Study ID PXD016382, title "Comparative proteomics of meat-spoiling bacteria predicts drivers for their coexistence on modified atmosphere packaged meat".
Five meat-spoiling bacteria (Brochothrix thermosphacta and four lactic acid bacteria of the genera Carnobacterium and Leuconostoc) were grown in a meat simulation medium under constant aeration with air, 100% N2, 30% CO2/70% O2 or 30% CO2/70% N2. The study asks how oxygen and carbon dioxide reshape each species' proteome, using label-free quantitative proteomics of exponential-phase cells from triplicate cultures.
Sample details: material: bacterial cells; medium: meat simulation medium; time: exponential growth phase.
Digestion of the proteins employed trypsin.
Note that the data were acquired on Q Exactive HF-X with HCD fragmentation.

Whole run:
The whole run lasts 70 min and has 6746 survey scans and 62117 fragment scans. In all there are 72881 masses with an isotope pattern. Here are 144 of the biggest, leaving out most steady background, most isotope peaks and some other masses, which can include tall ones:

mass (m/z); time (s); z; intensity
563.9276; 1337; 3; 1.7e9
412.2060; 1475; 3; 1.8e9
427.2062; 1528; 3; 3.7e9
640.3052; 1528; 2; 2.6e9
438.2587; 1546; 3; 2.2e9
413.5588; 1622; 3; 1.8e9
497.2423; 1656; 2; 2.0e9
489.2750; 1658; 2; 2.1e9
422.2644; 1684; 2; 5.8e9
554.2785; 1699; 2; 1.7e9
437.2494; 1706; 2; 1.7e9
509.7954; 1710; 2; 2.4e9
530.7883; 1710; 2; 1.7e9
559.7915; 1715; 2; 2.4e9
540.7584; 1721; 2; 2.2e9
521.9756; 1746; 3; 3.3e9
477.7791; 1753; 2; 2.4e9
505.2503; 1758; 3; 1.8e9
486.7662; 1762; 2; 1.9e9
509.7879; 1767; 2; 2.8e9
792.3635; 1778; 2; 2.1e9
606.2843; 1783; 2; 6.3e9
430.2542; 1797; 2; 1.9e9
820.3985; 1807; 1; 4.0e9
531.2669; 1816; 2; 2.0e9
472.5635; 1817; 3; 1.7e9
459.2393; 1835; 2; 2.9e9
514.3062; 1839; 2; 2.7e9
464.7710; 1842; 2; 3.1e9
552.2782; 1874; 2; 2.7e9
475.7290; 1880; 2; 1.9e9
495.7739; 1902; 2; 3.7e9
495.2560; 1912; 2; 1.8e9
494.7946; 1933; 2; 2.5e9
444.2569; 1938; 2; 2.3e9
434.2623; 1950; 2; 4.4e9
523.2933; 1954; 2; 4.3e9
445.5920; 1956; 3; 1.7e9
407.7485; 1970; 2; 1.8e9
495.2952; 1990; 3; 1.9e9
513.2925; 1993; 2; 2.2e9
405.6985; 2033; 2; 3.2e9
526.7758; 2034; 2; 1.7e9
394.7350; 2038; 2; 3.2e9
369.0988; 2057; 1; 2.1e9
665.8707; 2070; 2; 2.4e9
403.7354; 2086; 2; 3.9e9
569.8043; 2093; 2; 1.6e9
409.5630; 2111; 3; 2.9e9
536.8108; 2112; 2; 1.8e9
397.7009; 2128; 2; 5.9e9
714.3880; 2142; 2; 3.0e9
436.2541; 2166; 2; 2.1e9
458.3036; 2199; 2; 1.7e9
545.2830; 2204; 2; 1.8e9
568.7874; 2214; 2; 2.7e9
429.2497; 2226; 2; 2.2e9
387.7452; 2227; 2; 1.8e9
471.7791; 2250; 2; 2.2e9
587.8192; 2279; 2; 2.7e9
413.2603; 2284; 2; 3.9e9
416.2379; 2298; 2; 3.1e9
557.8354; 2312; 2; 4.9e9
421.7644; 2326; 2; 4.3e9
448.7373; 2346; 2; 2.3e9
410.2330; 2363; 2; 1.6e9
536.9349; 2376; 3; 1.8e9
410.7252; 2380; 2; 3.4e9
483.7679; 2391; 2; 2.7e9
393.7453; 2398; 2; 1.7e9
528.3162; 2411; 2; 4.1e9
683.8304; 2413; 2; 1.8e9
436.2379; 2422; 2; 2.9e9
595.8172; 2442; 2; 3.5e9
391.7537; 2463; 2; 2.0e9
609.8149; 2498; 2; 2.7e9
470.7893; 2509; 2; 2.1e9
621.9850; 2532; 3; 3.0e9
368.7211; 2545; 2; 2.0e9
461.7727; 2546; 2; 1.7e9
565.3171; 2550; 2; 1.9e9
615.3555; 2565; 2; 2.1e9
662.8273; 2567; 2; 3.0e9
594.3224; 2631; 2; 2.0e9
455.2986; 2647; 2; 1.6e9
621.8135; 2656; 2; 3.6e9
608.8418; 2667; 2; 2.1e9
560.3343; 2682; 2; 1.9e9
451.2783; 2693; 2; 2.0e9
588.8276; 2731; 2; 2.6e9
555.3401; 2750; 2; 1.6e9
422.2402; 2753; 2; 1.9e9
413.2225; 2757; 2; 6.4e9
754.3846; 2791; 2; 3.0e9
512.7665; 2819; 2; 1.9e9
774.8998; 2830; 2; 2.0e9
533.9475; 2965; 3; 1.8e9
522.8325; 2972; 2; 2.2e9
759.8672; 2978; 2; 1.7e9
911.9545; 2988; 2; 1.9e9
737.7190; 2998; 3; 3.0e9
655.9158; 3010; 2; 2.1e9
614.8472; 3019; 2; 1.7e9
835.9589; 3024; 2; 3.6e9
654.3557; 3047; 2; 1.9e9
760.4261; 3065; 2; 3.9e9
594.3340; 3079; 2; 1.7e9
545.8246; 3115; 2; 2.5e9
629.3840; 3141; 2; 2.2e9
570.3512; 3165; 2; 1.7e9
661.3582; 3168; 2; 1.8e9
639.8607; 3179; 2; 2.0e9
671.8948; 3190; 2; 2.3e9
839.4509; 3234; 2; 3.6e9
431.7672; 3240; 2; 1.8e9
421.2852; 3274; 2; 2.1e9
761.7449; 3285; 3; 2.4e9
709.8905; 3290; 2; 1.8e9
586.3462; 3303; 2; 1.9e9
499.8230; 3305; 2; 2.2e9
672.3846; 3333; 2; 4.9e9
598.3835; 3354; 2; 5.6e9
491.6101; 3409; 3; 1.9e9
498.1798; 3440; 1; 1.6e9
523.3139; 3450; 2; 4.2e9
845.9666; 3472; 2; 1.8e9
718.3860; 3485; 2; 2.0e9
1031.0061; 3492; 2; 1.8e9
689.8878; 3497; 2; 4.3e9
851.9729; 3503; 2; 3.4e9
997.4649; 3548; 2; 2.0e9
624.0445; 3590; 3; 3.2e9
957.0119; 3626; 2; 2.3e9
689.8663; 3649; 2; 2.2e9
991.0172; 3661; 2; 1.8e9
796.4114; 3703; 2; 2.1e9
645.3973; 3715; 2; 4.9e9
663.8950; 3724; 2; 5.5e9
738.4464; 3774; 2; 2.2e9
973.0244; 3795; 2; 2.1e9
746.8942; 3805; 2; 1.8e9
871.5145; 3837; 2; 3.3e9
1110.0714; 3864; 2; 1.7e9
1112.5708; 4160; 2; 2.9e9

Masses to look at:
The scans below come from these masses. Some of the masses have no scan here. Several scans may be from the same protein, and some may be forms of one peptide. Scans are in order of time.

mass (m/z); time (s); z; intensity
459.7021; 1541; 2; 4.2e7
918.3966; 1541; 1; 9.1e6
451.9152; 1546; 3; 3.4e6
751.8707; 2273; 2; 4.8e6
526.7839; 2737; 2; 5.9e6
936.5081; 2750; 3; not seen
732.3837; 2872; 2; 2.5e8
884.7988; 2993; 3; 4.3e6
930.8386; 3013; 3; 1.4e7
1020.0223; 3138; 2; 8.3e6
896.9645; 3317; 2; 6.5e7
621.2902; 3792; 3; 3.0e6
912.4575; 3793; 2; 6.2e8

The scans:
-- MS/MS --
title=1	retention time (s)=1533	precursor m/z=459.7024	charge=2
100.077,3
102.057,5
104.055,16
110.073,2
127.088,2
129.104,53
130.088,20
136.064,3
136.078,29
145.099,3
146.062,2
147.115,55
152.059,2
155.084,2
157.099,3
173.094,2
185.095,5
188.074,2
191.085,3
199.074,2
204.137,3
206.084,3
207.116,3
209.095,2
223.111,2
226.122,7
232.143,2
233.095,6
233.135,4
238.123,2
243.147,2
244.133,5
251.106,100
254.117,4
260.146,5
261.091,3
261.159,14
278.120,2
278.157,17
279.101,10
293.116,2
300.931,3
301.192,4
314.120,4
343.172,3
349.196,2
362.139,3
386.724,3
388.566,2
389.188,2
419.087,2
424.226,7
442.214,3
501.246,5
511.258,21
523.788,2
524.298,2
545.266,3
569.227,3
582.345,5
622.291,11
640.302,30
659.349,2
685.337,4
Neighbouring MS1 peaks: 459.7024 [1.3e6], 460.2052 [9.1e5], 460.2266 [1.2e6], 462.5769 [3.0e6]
Assignment: DYESYNK
Confidence in the match: 99%
Competing matches: none in contention
Protein: Cell cycle protein GpsB (gpsB, A0A2R8A0F2)
Identified fragments: Imm-E 102.057; y1-H2O 129.104; y1-NH3 130.088; Imm-Y 136.078; y1 147.115; y2-H2O 243.147; y2-NH3 244.133; a2 251.106; b2-H2O 261.091; y2 261.159; int YN 278.120; b2 279.101; int YE 293.116; y3 424.226; y4 511.258; y5-H2O 622.291; y5 640.302

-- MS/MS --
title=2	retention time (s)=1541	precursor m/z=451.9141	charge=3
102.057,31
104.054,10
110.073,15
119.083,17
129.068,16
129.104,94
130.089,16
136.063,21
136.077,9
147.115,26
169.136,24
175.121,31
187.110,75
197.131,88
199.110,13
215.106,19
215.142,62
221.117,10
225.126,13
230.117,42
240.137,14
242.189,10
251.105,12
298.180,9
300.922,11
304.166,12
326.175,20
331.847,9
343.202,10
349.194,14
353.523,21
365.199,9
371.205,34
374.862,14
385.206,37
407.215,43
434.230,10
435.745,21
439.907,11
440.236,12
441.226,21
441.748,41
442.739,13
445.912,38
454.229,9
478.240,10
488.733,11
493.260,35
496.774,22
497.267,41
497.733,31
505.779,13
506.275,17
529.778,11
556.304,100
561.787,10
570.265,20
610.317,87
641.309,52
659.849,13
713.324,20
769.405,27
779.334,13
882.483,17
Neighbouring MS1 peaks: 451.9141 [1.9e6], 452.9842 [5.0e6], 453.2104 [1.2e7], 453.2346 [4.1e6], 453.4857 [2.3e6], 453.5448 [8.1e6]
Assignment: EITQLKAEHER
Confidence in the match: 99%
Competing matches: none in contention
Protein: Cell cycle protein GpsB (gpsB, A0A2R8A0F2)
Identified fragments: a1 102.057; Imm-H 110.073; y1 175.121; a2 215.142; y3++ 221.117; b2-H2O 225.126; y2 304.166; b3-H2O 326.175; int ITQ 343.202; y9+++ 371.205; y6++ 385.206; y3 441.226; y7++ 441.748; precursor-H2O+++ 445.912; y8-H2O++ 496.774; y8-NH3++ 497.267; y8++ 505.779; y9++ 556.304; y4 570.265; y5 641.309; y6 769.405; y7 882.483

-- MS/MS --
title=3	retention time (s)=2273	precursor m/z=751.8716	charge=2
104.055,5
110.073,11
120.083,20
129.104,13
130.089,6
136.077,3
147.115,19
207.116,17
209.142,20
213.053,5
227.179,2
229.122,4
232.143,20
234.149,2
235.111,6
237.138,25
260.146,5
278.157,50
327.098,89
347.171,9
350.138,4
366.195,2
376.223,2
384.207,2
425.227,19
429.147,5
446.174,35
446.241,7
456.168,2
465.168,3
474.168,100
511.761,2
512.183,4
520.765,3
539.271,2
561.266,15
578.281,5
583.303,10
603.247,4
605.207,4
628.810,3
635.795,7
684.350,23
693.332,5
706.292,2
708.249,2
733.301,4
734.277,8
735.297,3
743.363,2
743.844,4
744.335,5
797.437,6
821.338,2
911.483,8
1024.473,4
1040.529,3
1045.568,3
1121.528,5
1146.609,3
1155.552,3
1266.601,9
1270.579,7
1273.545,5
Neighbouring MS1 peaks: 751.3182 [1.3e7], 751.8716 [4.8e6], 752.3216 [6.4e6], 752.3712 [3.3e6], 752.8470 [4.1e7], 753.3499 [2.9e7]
Assignment: HVFGSKLDENEEV
Confidence in the match: 90%
Competing matches: none in contention
Protein: Cell cycle protein GpsB (gpsB, A0A2R8A0F2)
Identified fragments: Imm-H 110.073; Imm-F 120.083; a2 209.142; y2-H2O 229.122; b2 237.138; b3-H2O 366.195; b7-H2O++ 376.223; b3 384.207; b11++ 628.810; b12++ 693.332; y6 734.277; precursor-NH3++ 743.363; y11 1266.601
Probably co-isolated: SFDDENITHVDGR, 2+, precursor 752.85. Ions: y2 232.143; b2 235.111; y3 347.171; b3 350.138; y4 446.241; b4 465.168; y5 583.303; y6 684.350; y7 797.437; b7 821.338; y8 911.483; y9 1040.529; y10 1155.552; y11 1270.579; b11 1273.545

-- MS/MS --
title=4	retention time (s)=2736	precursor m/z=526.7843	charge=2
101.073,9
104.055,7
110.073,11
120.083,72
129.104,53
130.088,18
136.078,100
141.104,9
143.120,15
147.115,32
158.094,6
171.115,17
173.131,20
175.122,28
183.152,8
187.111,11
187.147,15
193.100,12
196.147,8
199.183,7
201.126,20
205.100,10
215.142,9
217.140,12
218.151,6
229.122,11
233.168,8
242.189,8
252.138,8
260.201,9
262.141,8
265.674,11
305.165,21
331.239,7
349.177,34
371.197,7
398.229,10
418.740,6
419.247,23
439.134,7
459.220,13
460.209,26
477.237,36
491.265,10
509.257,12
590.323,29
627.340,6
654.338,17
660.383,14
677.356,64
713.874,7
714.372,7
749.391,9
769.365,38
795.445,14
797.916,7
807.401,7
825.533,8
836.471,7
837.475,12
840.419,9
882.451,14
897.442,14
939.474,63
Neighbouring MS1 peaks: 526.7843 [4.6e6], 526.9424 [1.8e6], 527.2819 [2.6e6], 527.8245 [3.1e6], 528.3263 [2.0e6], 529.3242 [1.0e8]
Assignment: IGIDYC(cam)LAK
Confidence in the match: 99%
Competing matches: none in contention
Protein: Regulator (CKN69_11175, A0A2R8A1G9)
Identified fragments: y1-H2O 129.104; y1-NH3 130.088; Imm-Y 136.078; a2 143.120; y1 147.115; b2 171.115; y2-NH3 201.126; y2 218.151; y3 331.239; int DYC(cam) 439.134; y5 654.338; y6 769.365; y7 882.451; y8 939.474

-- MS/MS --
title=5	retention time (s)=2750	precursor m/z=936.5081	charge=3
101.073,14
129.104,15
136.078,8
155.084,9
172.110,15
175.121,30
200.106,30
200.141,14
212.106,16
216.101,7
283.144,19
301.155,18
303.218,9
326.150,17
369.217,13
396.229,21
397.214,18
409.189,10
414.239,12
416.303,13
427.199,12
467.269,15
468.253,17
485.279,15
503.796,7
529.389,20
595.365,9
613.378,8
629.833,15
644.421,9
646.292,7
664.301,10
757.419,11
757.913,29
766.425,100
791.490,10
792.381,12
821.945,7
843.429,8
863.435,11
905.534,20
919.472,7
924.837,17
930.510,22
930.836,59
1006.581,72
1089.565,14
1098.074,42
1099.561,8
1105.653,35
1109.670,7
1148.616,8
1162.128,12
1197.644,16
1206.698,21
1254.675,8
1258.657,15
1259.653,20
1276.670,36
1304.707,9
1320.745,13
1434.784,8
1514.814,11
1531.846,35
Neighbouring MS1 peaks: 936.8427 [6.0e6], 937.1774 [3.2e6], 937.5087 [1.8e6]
Assignment: QATIAKPTYSSQPNNTVTNFDILKR
Confidence in the match: 99%
Competing matches: none in contention
Protein: Cell cycle protein GpsB (gpsB, A0A2R8A0F2)
Identified fragments: a1 101.073; Imm-Y 136.078; a2 172.110; y1 175.121; b2 200.106; y3-NH3++ 200.141; int PN 212.106; int SQ 216.101; b3-H2O 283.144; b3 301.155; y2 303.218; int PNN 326.150; b4-H2O 396.229; b4-NH3 397.214; b4 414.239; y3 416.303; int SQPN 427.199; b5-H2O 467.269; b5-NH3 468.253; b5 485.279; y8++ 503.796; y4 529.389; b6-H2O 595.365; b6 613.378; b12-H2O++ 629.833; y5 644.421; int PTYSSQ 664.301; y13-H2O++ 757.419; y13-NH3++ 757.913; y13++ 766.425; y6 791.490; y14-NH3++ 821.945; b16-NH3++ 843.429; y7 905.534; precursor-H2O+++ 930.510; precursor-NH3+++ 930.836; y8 1006.581; y19-NH3++ 1089.565; y19++ 1098.074; y9 1105.653; b11 1148.616; y20++ 1162.128; y21++ 1197.644; y10 1206.698; b12-H2O 1258.657; b12-NH3 1259.653; b12 1276.670; y23++ 1304.707; y11 1320.745; y12 1434.784; y13-NH3 1514.814; y13 1531.846

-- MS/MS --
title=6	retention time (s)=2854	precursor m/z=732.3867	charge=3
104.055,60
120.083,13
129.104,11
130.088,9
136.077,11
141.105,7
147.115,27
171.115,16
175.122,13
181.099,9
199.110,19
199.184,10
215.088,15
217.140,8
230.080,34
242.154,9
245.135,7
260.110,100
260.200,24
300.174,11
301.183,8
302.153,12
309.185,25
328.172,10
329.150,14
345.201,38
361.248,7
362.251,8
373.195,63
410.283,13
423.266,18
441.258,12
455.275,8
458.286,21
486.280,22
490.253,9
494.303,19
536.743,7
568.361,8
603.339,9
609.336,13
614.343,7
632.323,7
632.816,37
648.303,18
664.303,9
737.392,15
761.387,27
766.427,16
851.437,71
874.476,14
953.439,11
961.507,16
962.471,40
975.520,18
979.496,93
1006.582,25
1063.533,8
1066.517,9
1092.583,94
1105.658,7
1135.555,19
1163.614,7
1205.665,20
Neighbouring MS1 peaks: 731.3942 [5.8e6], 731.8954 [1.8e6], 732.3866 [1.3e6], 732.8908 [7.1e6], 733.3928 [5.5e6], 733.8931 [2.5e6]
Relative to scan 5, the neutral mass is about 612.36 Da lighter. Shared peaks include that scan's y1, y8, y9 and y13++. Moved by the same mass: scan 5's b12 to 664.303 (b6 here).
Assignment: PTYSSQPNNTVTNFDILKR
Confidence in the match: 75%
Competing matches: none in contention
Protein: Cell cycle protein GpsB (gpsB, A0A2R8A0F2), if the peptide is right
Identified fragments: Imm-F 120.083; Imm-Y 136.077; a2 171.115; y1 175.122; b2-H2O 181.099; b2 199.110; b6 664.303; y13++ 766.427; y8 1006.582; y9 1105.658

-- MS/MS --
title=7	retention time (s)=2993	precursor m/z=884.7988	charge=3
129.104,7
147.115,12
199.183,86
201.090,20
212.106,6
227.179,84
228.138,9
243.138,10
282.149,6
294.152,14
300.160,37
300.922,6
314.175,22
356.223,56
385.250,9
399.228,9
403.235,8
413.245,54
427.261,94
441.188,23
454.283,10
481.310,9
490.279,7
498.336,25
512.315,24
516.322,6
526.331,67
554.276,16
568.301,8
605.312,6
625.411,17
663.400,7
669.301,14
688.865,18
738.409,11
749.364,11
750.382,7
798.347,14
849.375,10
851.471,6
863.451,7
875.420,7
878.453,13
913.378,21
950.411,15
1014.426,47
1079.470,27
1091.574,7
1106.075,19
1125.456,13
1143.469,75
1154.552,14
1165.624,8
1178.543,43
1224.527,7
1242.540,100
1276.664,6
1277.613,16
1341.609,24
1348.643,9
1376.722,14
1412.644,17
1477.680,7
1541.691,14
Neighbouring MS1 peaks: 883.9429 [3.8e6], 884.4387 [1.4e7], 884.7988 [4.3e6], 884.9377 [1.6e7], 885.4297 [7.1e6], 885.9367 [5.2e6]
Assignment: QATIAKPTYSSQPNNTVTN(deam)FDILK
Confidence in the match: 20%
Competing matches: QATIAKPTYSSQPNN(deam)TVTNFDILK - 5%
Protein: Cell cycle protein GpsB (gpsB, A0A2R8A0F2), if the peptide is right
Identified fragments under the best match: y1-H2O 129.104; y1 147.115; y12++ 688.865; y10 1165.624; b12 1276.664; y12 1376.722

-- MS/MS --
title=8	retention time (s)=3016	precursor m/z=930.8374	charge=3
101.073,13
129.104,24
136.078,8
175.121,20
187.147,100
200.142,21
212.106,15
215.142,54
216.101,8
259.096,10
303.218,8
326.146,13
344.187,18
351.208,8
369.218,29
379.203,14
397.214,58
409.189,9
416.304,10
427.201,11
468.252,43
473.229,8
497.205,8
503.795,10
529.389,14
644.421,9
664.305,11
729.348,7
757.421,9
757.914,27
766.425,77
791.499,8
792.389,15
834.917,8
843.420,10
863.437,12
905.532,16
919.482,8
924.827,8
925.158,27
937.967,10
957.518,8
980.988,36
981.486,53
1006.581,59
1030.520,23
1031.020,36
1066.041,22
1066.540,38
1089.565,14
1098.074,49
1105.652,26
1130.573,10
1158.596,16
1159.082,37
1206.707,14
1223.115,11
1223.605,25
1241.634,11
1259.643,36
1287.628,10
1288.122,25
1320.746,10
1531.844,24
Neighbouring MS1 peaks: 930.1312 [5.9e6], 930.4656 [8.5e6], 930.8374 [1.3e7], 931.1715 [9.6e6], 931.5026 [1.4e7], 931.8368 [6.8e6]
Relative to scan 5, this peptide measures about 17.01 Da lighter. The peaks in common include that scan's y8, y8++, y9, y10, y11, y13, y13++ and y19++. Shifted by that mass: that scan's b12 to 1259.643.
Assignment: (pyro)-QATIAKPTYSSQPNNTVTNFDILKR
Confidence in the match: 90%
Competing matches: none in contention
Protein: Cell cycle protein GpsB (gpsB, A0A2R8A0F2)
Identified fragments: Imm-Q 101.073; Imm-Y 136.078; y1 175.121; int TI-CO 187.147; y3-NH3++ 200.142; int PN 212.106; int TI 215.142; int SQ 216.101; y2 303.218; a4 369.218; b4-H2O 379.203; b4 397.214; y3 416.304; int SQPN 427.201; b5 468.252; y8++ 503.795; y4 529.389; y5 644.421; int PTYSSQ 664.305; y13-H2O++ 757.421; y13-NH3++ 757.914; y13++ 766.425; b16++ 843.420; y7 905.532; precursor-H2O+++ 924.827; precursor-NH3+++ 925.158; b9 957.518; y8 1006.581; y19-NH3++ 1089.565; y19++ 1098.074; y9 1105.652; y10 1206.707; b12-H2O 1241.634; b12 1259.643; y11 1320.746; y13 1531.844

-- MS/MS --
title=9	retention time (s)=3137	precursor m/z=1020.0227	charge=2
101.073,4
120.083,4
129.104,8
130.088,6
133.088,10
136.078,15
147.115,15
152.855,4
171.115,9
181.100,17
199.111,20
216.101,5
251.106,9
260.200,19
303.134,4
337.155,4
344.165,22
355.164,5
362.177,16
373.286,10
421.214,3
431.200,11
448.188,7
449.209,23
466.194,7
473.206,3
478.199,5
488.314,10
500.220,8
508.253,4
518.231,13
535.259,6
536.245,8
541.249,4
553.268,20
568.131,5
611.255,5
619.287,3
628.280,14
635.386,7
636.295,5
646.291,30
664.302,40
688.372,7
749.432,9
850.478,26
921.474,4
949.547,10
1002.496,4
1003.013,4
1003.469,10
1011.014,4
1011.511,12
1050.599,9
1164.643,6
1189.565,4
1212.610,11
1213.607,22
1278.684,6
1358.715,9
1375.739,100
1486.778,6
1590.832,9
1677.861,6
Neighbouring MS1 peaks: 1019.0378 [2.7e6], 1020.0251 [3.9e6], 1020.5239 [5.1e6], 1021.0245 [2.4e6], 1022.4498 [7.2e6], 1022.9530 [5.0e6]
Assignment: PTYSSQPNNTVTNFDILK
Confidence in the match: 99%
Competing matches: none in contention
Protein: Cell cycle protein GpsB (gpsB, A0A2R8A0F2)
Identified fragments: Imm-Q 101.073; Imm-F 120.083; y1-H2O 129.104; y1-NH3 130.088; Imm-Y 136.078; y1 147.115; a2 171.115; b2-H2O 181.100; b2 199.111; int SQ 216.101; int YS 251.106; y2 260.200; int SSQ 303.134; b3-H2O 344.165; b3 362.177; y3 373.286; a4 421.214; b4-H2O 431.200; b4 449.209; int TNFD 478.199; y4 488.314; b5-H2O 518.231; b5 536.245; y5 635.386; b6-H2O 646.291; b6 664.302; y12++ 688.372; y6 749.432; y7 850.478; y8 949.547; precursor-H2O++ 1011.014; precursor-NH3++ 1011.511; y9 1050.599; y10 1164.643; b11 1189.565; y11 1278.684; y12-NH3 1358.715; y12 1375.739; y13-NH3 1486.778; y14 1590.832; y15 1677.861

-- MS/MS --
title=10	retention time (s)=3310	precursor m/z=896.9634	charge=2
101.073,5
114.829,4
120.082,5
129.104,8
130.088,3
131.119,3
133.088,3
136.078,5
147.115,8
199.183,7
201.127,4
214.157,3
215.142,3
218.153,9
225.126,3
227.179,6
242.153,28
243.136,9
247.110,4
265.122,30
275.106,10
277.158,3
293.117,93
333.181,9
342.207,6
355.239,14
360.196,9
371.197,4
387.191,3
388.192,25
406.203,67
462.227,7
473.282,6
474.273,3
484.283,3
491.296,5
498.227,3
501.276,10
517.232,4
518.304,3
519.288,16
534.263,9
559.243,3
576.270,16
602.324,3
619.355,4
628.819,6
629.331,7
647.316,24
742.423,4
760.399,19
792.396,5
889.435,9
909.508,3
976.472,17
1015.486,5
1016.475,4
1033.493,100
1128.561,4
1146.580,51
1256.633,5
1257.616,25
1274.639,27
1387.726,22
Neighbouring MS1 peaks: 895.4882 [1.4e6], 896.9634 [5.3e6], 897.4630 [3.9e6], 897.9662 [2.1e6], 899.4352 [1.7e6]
Assignment: EYIIQLGSELANEDAK
Confidence in the match: 99%
Competing matches: none in contention
Protein: UTP--glucose-1-phosphate uridylyltransferase (galU, A0A2R7ZYQ2)
Identified fragments: Imm-Q 101.073; y1-H2O 129.104; y1-NH3 130.088; Imm-Y 136.078; y1 147.115; int II-CO 199.183; y2-NH3 201.127; int IQ-CO 214.157; int EL-CO 215.142; y2 218.153; int EL-H2O 225.126; int II 227.179; int IQ 242.153; int EL 243.136; a2 265.122; b2-H2O 275.106; int YI 277.158; b2 293.117; y3 333.181; int IIQ 355.239; int LGSE 387.191; b3-H2O 388.192; b3 406.203; y4 462.227; a4 491.296; b4-H2O 501.276; int YIIQ 518.304; b4 519.288; y5-NH3 559.243; y5 576.270; y12-H2O++ 628.819; b6-H2O 742.423; y7 760.399; y8 889.435; y9 976.472; y10-H2O 1015.486; y10-NH3 1016.475; y10 1033.493; y11-H2O 1128.561; y11 1146.580; y12-H2O 1256.633; y12-NH3 1257.616; y12 1274.639; y13 1387.726

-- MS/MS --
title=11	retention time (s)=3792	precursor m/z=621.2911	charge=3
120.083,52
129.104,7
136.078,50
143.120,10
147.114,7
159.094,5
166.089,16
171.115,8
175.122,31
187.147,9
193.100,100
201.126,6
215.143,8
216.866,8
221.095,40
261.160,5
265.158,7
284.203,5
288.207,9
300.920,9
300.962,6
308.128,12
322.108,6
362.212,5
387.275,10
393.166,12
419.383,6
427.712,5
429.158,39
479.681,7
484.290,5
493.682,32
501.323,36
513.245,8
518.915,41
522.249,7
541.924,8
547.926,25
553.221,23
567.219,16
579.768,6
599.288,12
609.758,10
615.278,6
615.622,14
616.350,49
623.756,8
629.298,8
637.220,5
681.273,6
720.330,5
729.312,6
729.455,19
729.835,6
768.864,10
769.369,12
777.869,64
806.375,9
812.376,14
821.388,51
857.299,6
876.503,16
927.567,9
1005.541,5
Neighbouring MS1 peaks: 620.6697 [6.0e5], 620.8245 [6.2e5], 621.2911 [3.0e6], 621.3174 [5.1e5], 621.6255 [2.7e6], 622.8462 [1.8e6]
Assignment: GYSPAEVDEFLDNVIR, carrying a calcium ion in place of two protons (+37.947 Da) at an undetermined site
Confidence in the match: 90%
Competing matches: none in contention
Protein: Cell cycle protein GpsB (gpsB, A0A2R8A0F2)
Identified fragments: Imm-F 120.083; Imm-Y 136.078; y1 175.122; a2 193.100; b2 221.095; y2 288.207; b3 308.128; y3 387.275; y4-NH3 484.290; y4 501.323; y13+++ 518.915; y14+++ 547.926; y9++ 579.768; precursor-H2O+++ 615.278; precursor-NH3+++ 615.622; y5 616.350; y10++ 629.298; y12-H2O++ 720.330; y13-H2O++ 768.864; y13-H2O++ M+1 769.369; y13++ 777.869; y14-H2O++ 812.376; y14++ 821.388; b8 857.299; y7 876.503; y8 1005.541

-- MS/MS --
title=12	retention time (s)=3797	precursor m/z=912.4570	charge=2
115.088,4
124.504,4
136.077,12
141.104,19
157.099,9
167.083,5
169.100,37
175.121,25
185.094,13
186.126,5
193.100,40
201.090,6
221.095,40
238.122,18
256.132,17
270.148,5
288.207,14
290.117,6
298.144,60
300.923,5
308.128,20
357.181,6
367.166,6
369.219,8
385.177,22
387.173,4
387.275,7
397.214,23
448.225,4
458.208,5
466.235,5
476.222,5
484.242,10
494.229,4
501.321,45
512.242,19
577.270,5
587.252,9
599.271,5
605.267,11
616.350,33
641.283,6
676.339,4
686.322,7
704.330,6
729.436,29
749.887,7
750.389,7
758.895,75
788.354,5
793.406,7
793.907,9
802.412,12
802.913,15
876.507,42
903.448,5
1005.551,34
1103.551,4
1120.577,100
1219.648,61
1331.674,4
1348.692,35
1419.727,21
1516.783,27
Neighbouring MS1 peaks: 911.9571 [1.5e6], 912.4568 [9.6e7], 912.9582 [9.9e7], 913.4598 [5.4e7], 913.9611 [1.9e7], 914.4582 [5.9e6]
Relative to scan 11, this peptide measures about 37.95 Da lighter. The peaks in common include that scan's b3, y1, y2, y3, y4, y5, y7 and y8. Moved by the same mass, divided by the ion's charge: that scan's y13++ to 758.895, y14++ to 802.412.
Assignment: GYSPAEVDEFLDNVIR
Confidence in the match: 99%
Competing matches: none in contention
Protein: Cell cycle protein GpsB (gpsB, A0A2R8A0F2)
Identified fragments: Imm-Y 136.077; int PA-CO 141.104; int SP-CO 157.099; int SP-H2O 167.083; int PA 169.100; y1 175.121; int SP 185.094; a2 193.100; int AE 201.090; b2 221.095; int SPA-H2O 238.122; int SPA 256.132; y2 288.207; b3-H2O 290.117; int PAE 298.144; b3 308.128; int SPAE 385.177; b4-H2O 387.173; y3 387.275; int PAEV 397.214; a5 448.225; b5-H2O 458.208; b5 476.222; y4 501.321; int PAEVD 512.242; a6 577.270; b6-H2O 587.252; b6 605.267; y5 616.350; int PAEVDE 641.283; a7 676.339; b7-H2O 686.322; b7 704.330; y6 729.436; y13-H2O++ 749.887; y13-NH3++ 750.389; y13++ 758.895; y14-H2O++ 793.406; y14-H2O++ M+1 793.907; y14++ 802.412; y14++ M+1 802.913; y7 876.507; precursor-H2O++ 903.448; y8 1005.551; y9-NH3 1103.551; y9 1120.577; y10 1219.648; y11-NH3 1331.674; y11 1348.692; y12 1419.727; y13 1516.783

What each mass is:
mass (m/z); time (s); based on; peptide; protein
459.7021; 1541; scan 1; DYESYNK; gpsB
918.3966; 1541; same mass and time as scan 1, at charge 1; DYESYNK; gpsB
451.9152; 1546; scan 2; EITQLKAEHER; gpsB
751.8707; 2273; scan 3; HVFGSKLDENEEV; gpsB
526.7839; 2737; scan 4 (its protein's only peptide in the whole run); IGIDYC(cam)LAK; Regulator (A0A2R8A1G9) (rests on one peptide)
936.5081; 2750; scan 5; QATIAKPTYSSQPNNTVTNFDILKR; gpsB
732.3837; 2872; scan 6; PTYSSQPNNTVTNFDILKR (uncertain); gpsB, if the peptide is right
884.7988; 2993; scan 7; QATIAKPTYSSQPNNTVTN(deam)FDILK (only a guess); gpsB, if the peptide is right
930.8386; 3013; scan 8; (pyro)-QATIAKPTYSSQPNNTVTNFDILKR; gpsB
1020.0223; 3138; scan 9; PTYSSQPNNTVTNFDILK; gpsB
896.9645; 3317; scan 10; EYIIQLGSELANEDAK; galU
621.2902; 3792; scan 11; GYSPAEVDEFLDNVIR with a calcium ion in place of two protons (+37.947 Da) (unlocalised); gpsB
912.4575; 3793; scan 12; GYSPAEVDEFLDNVIR; gpsB

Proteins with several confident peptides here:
- Scans 1, 2, 3, 5, 8, 9, 11 and 12: 6 peptides of Cell cycle protein GpsB (gpsB, A0A2R8A0F2). These scans cover residues 22-55, 66-90 and 97-109 of its 109 residues. Scans 6 and 7 may belong here too.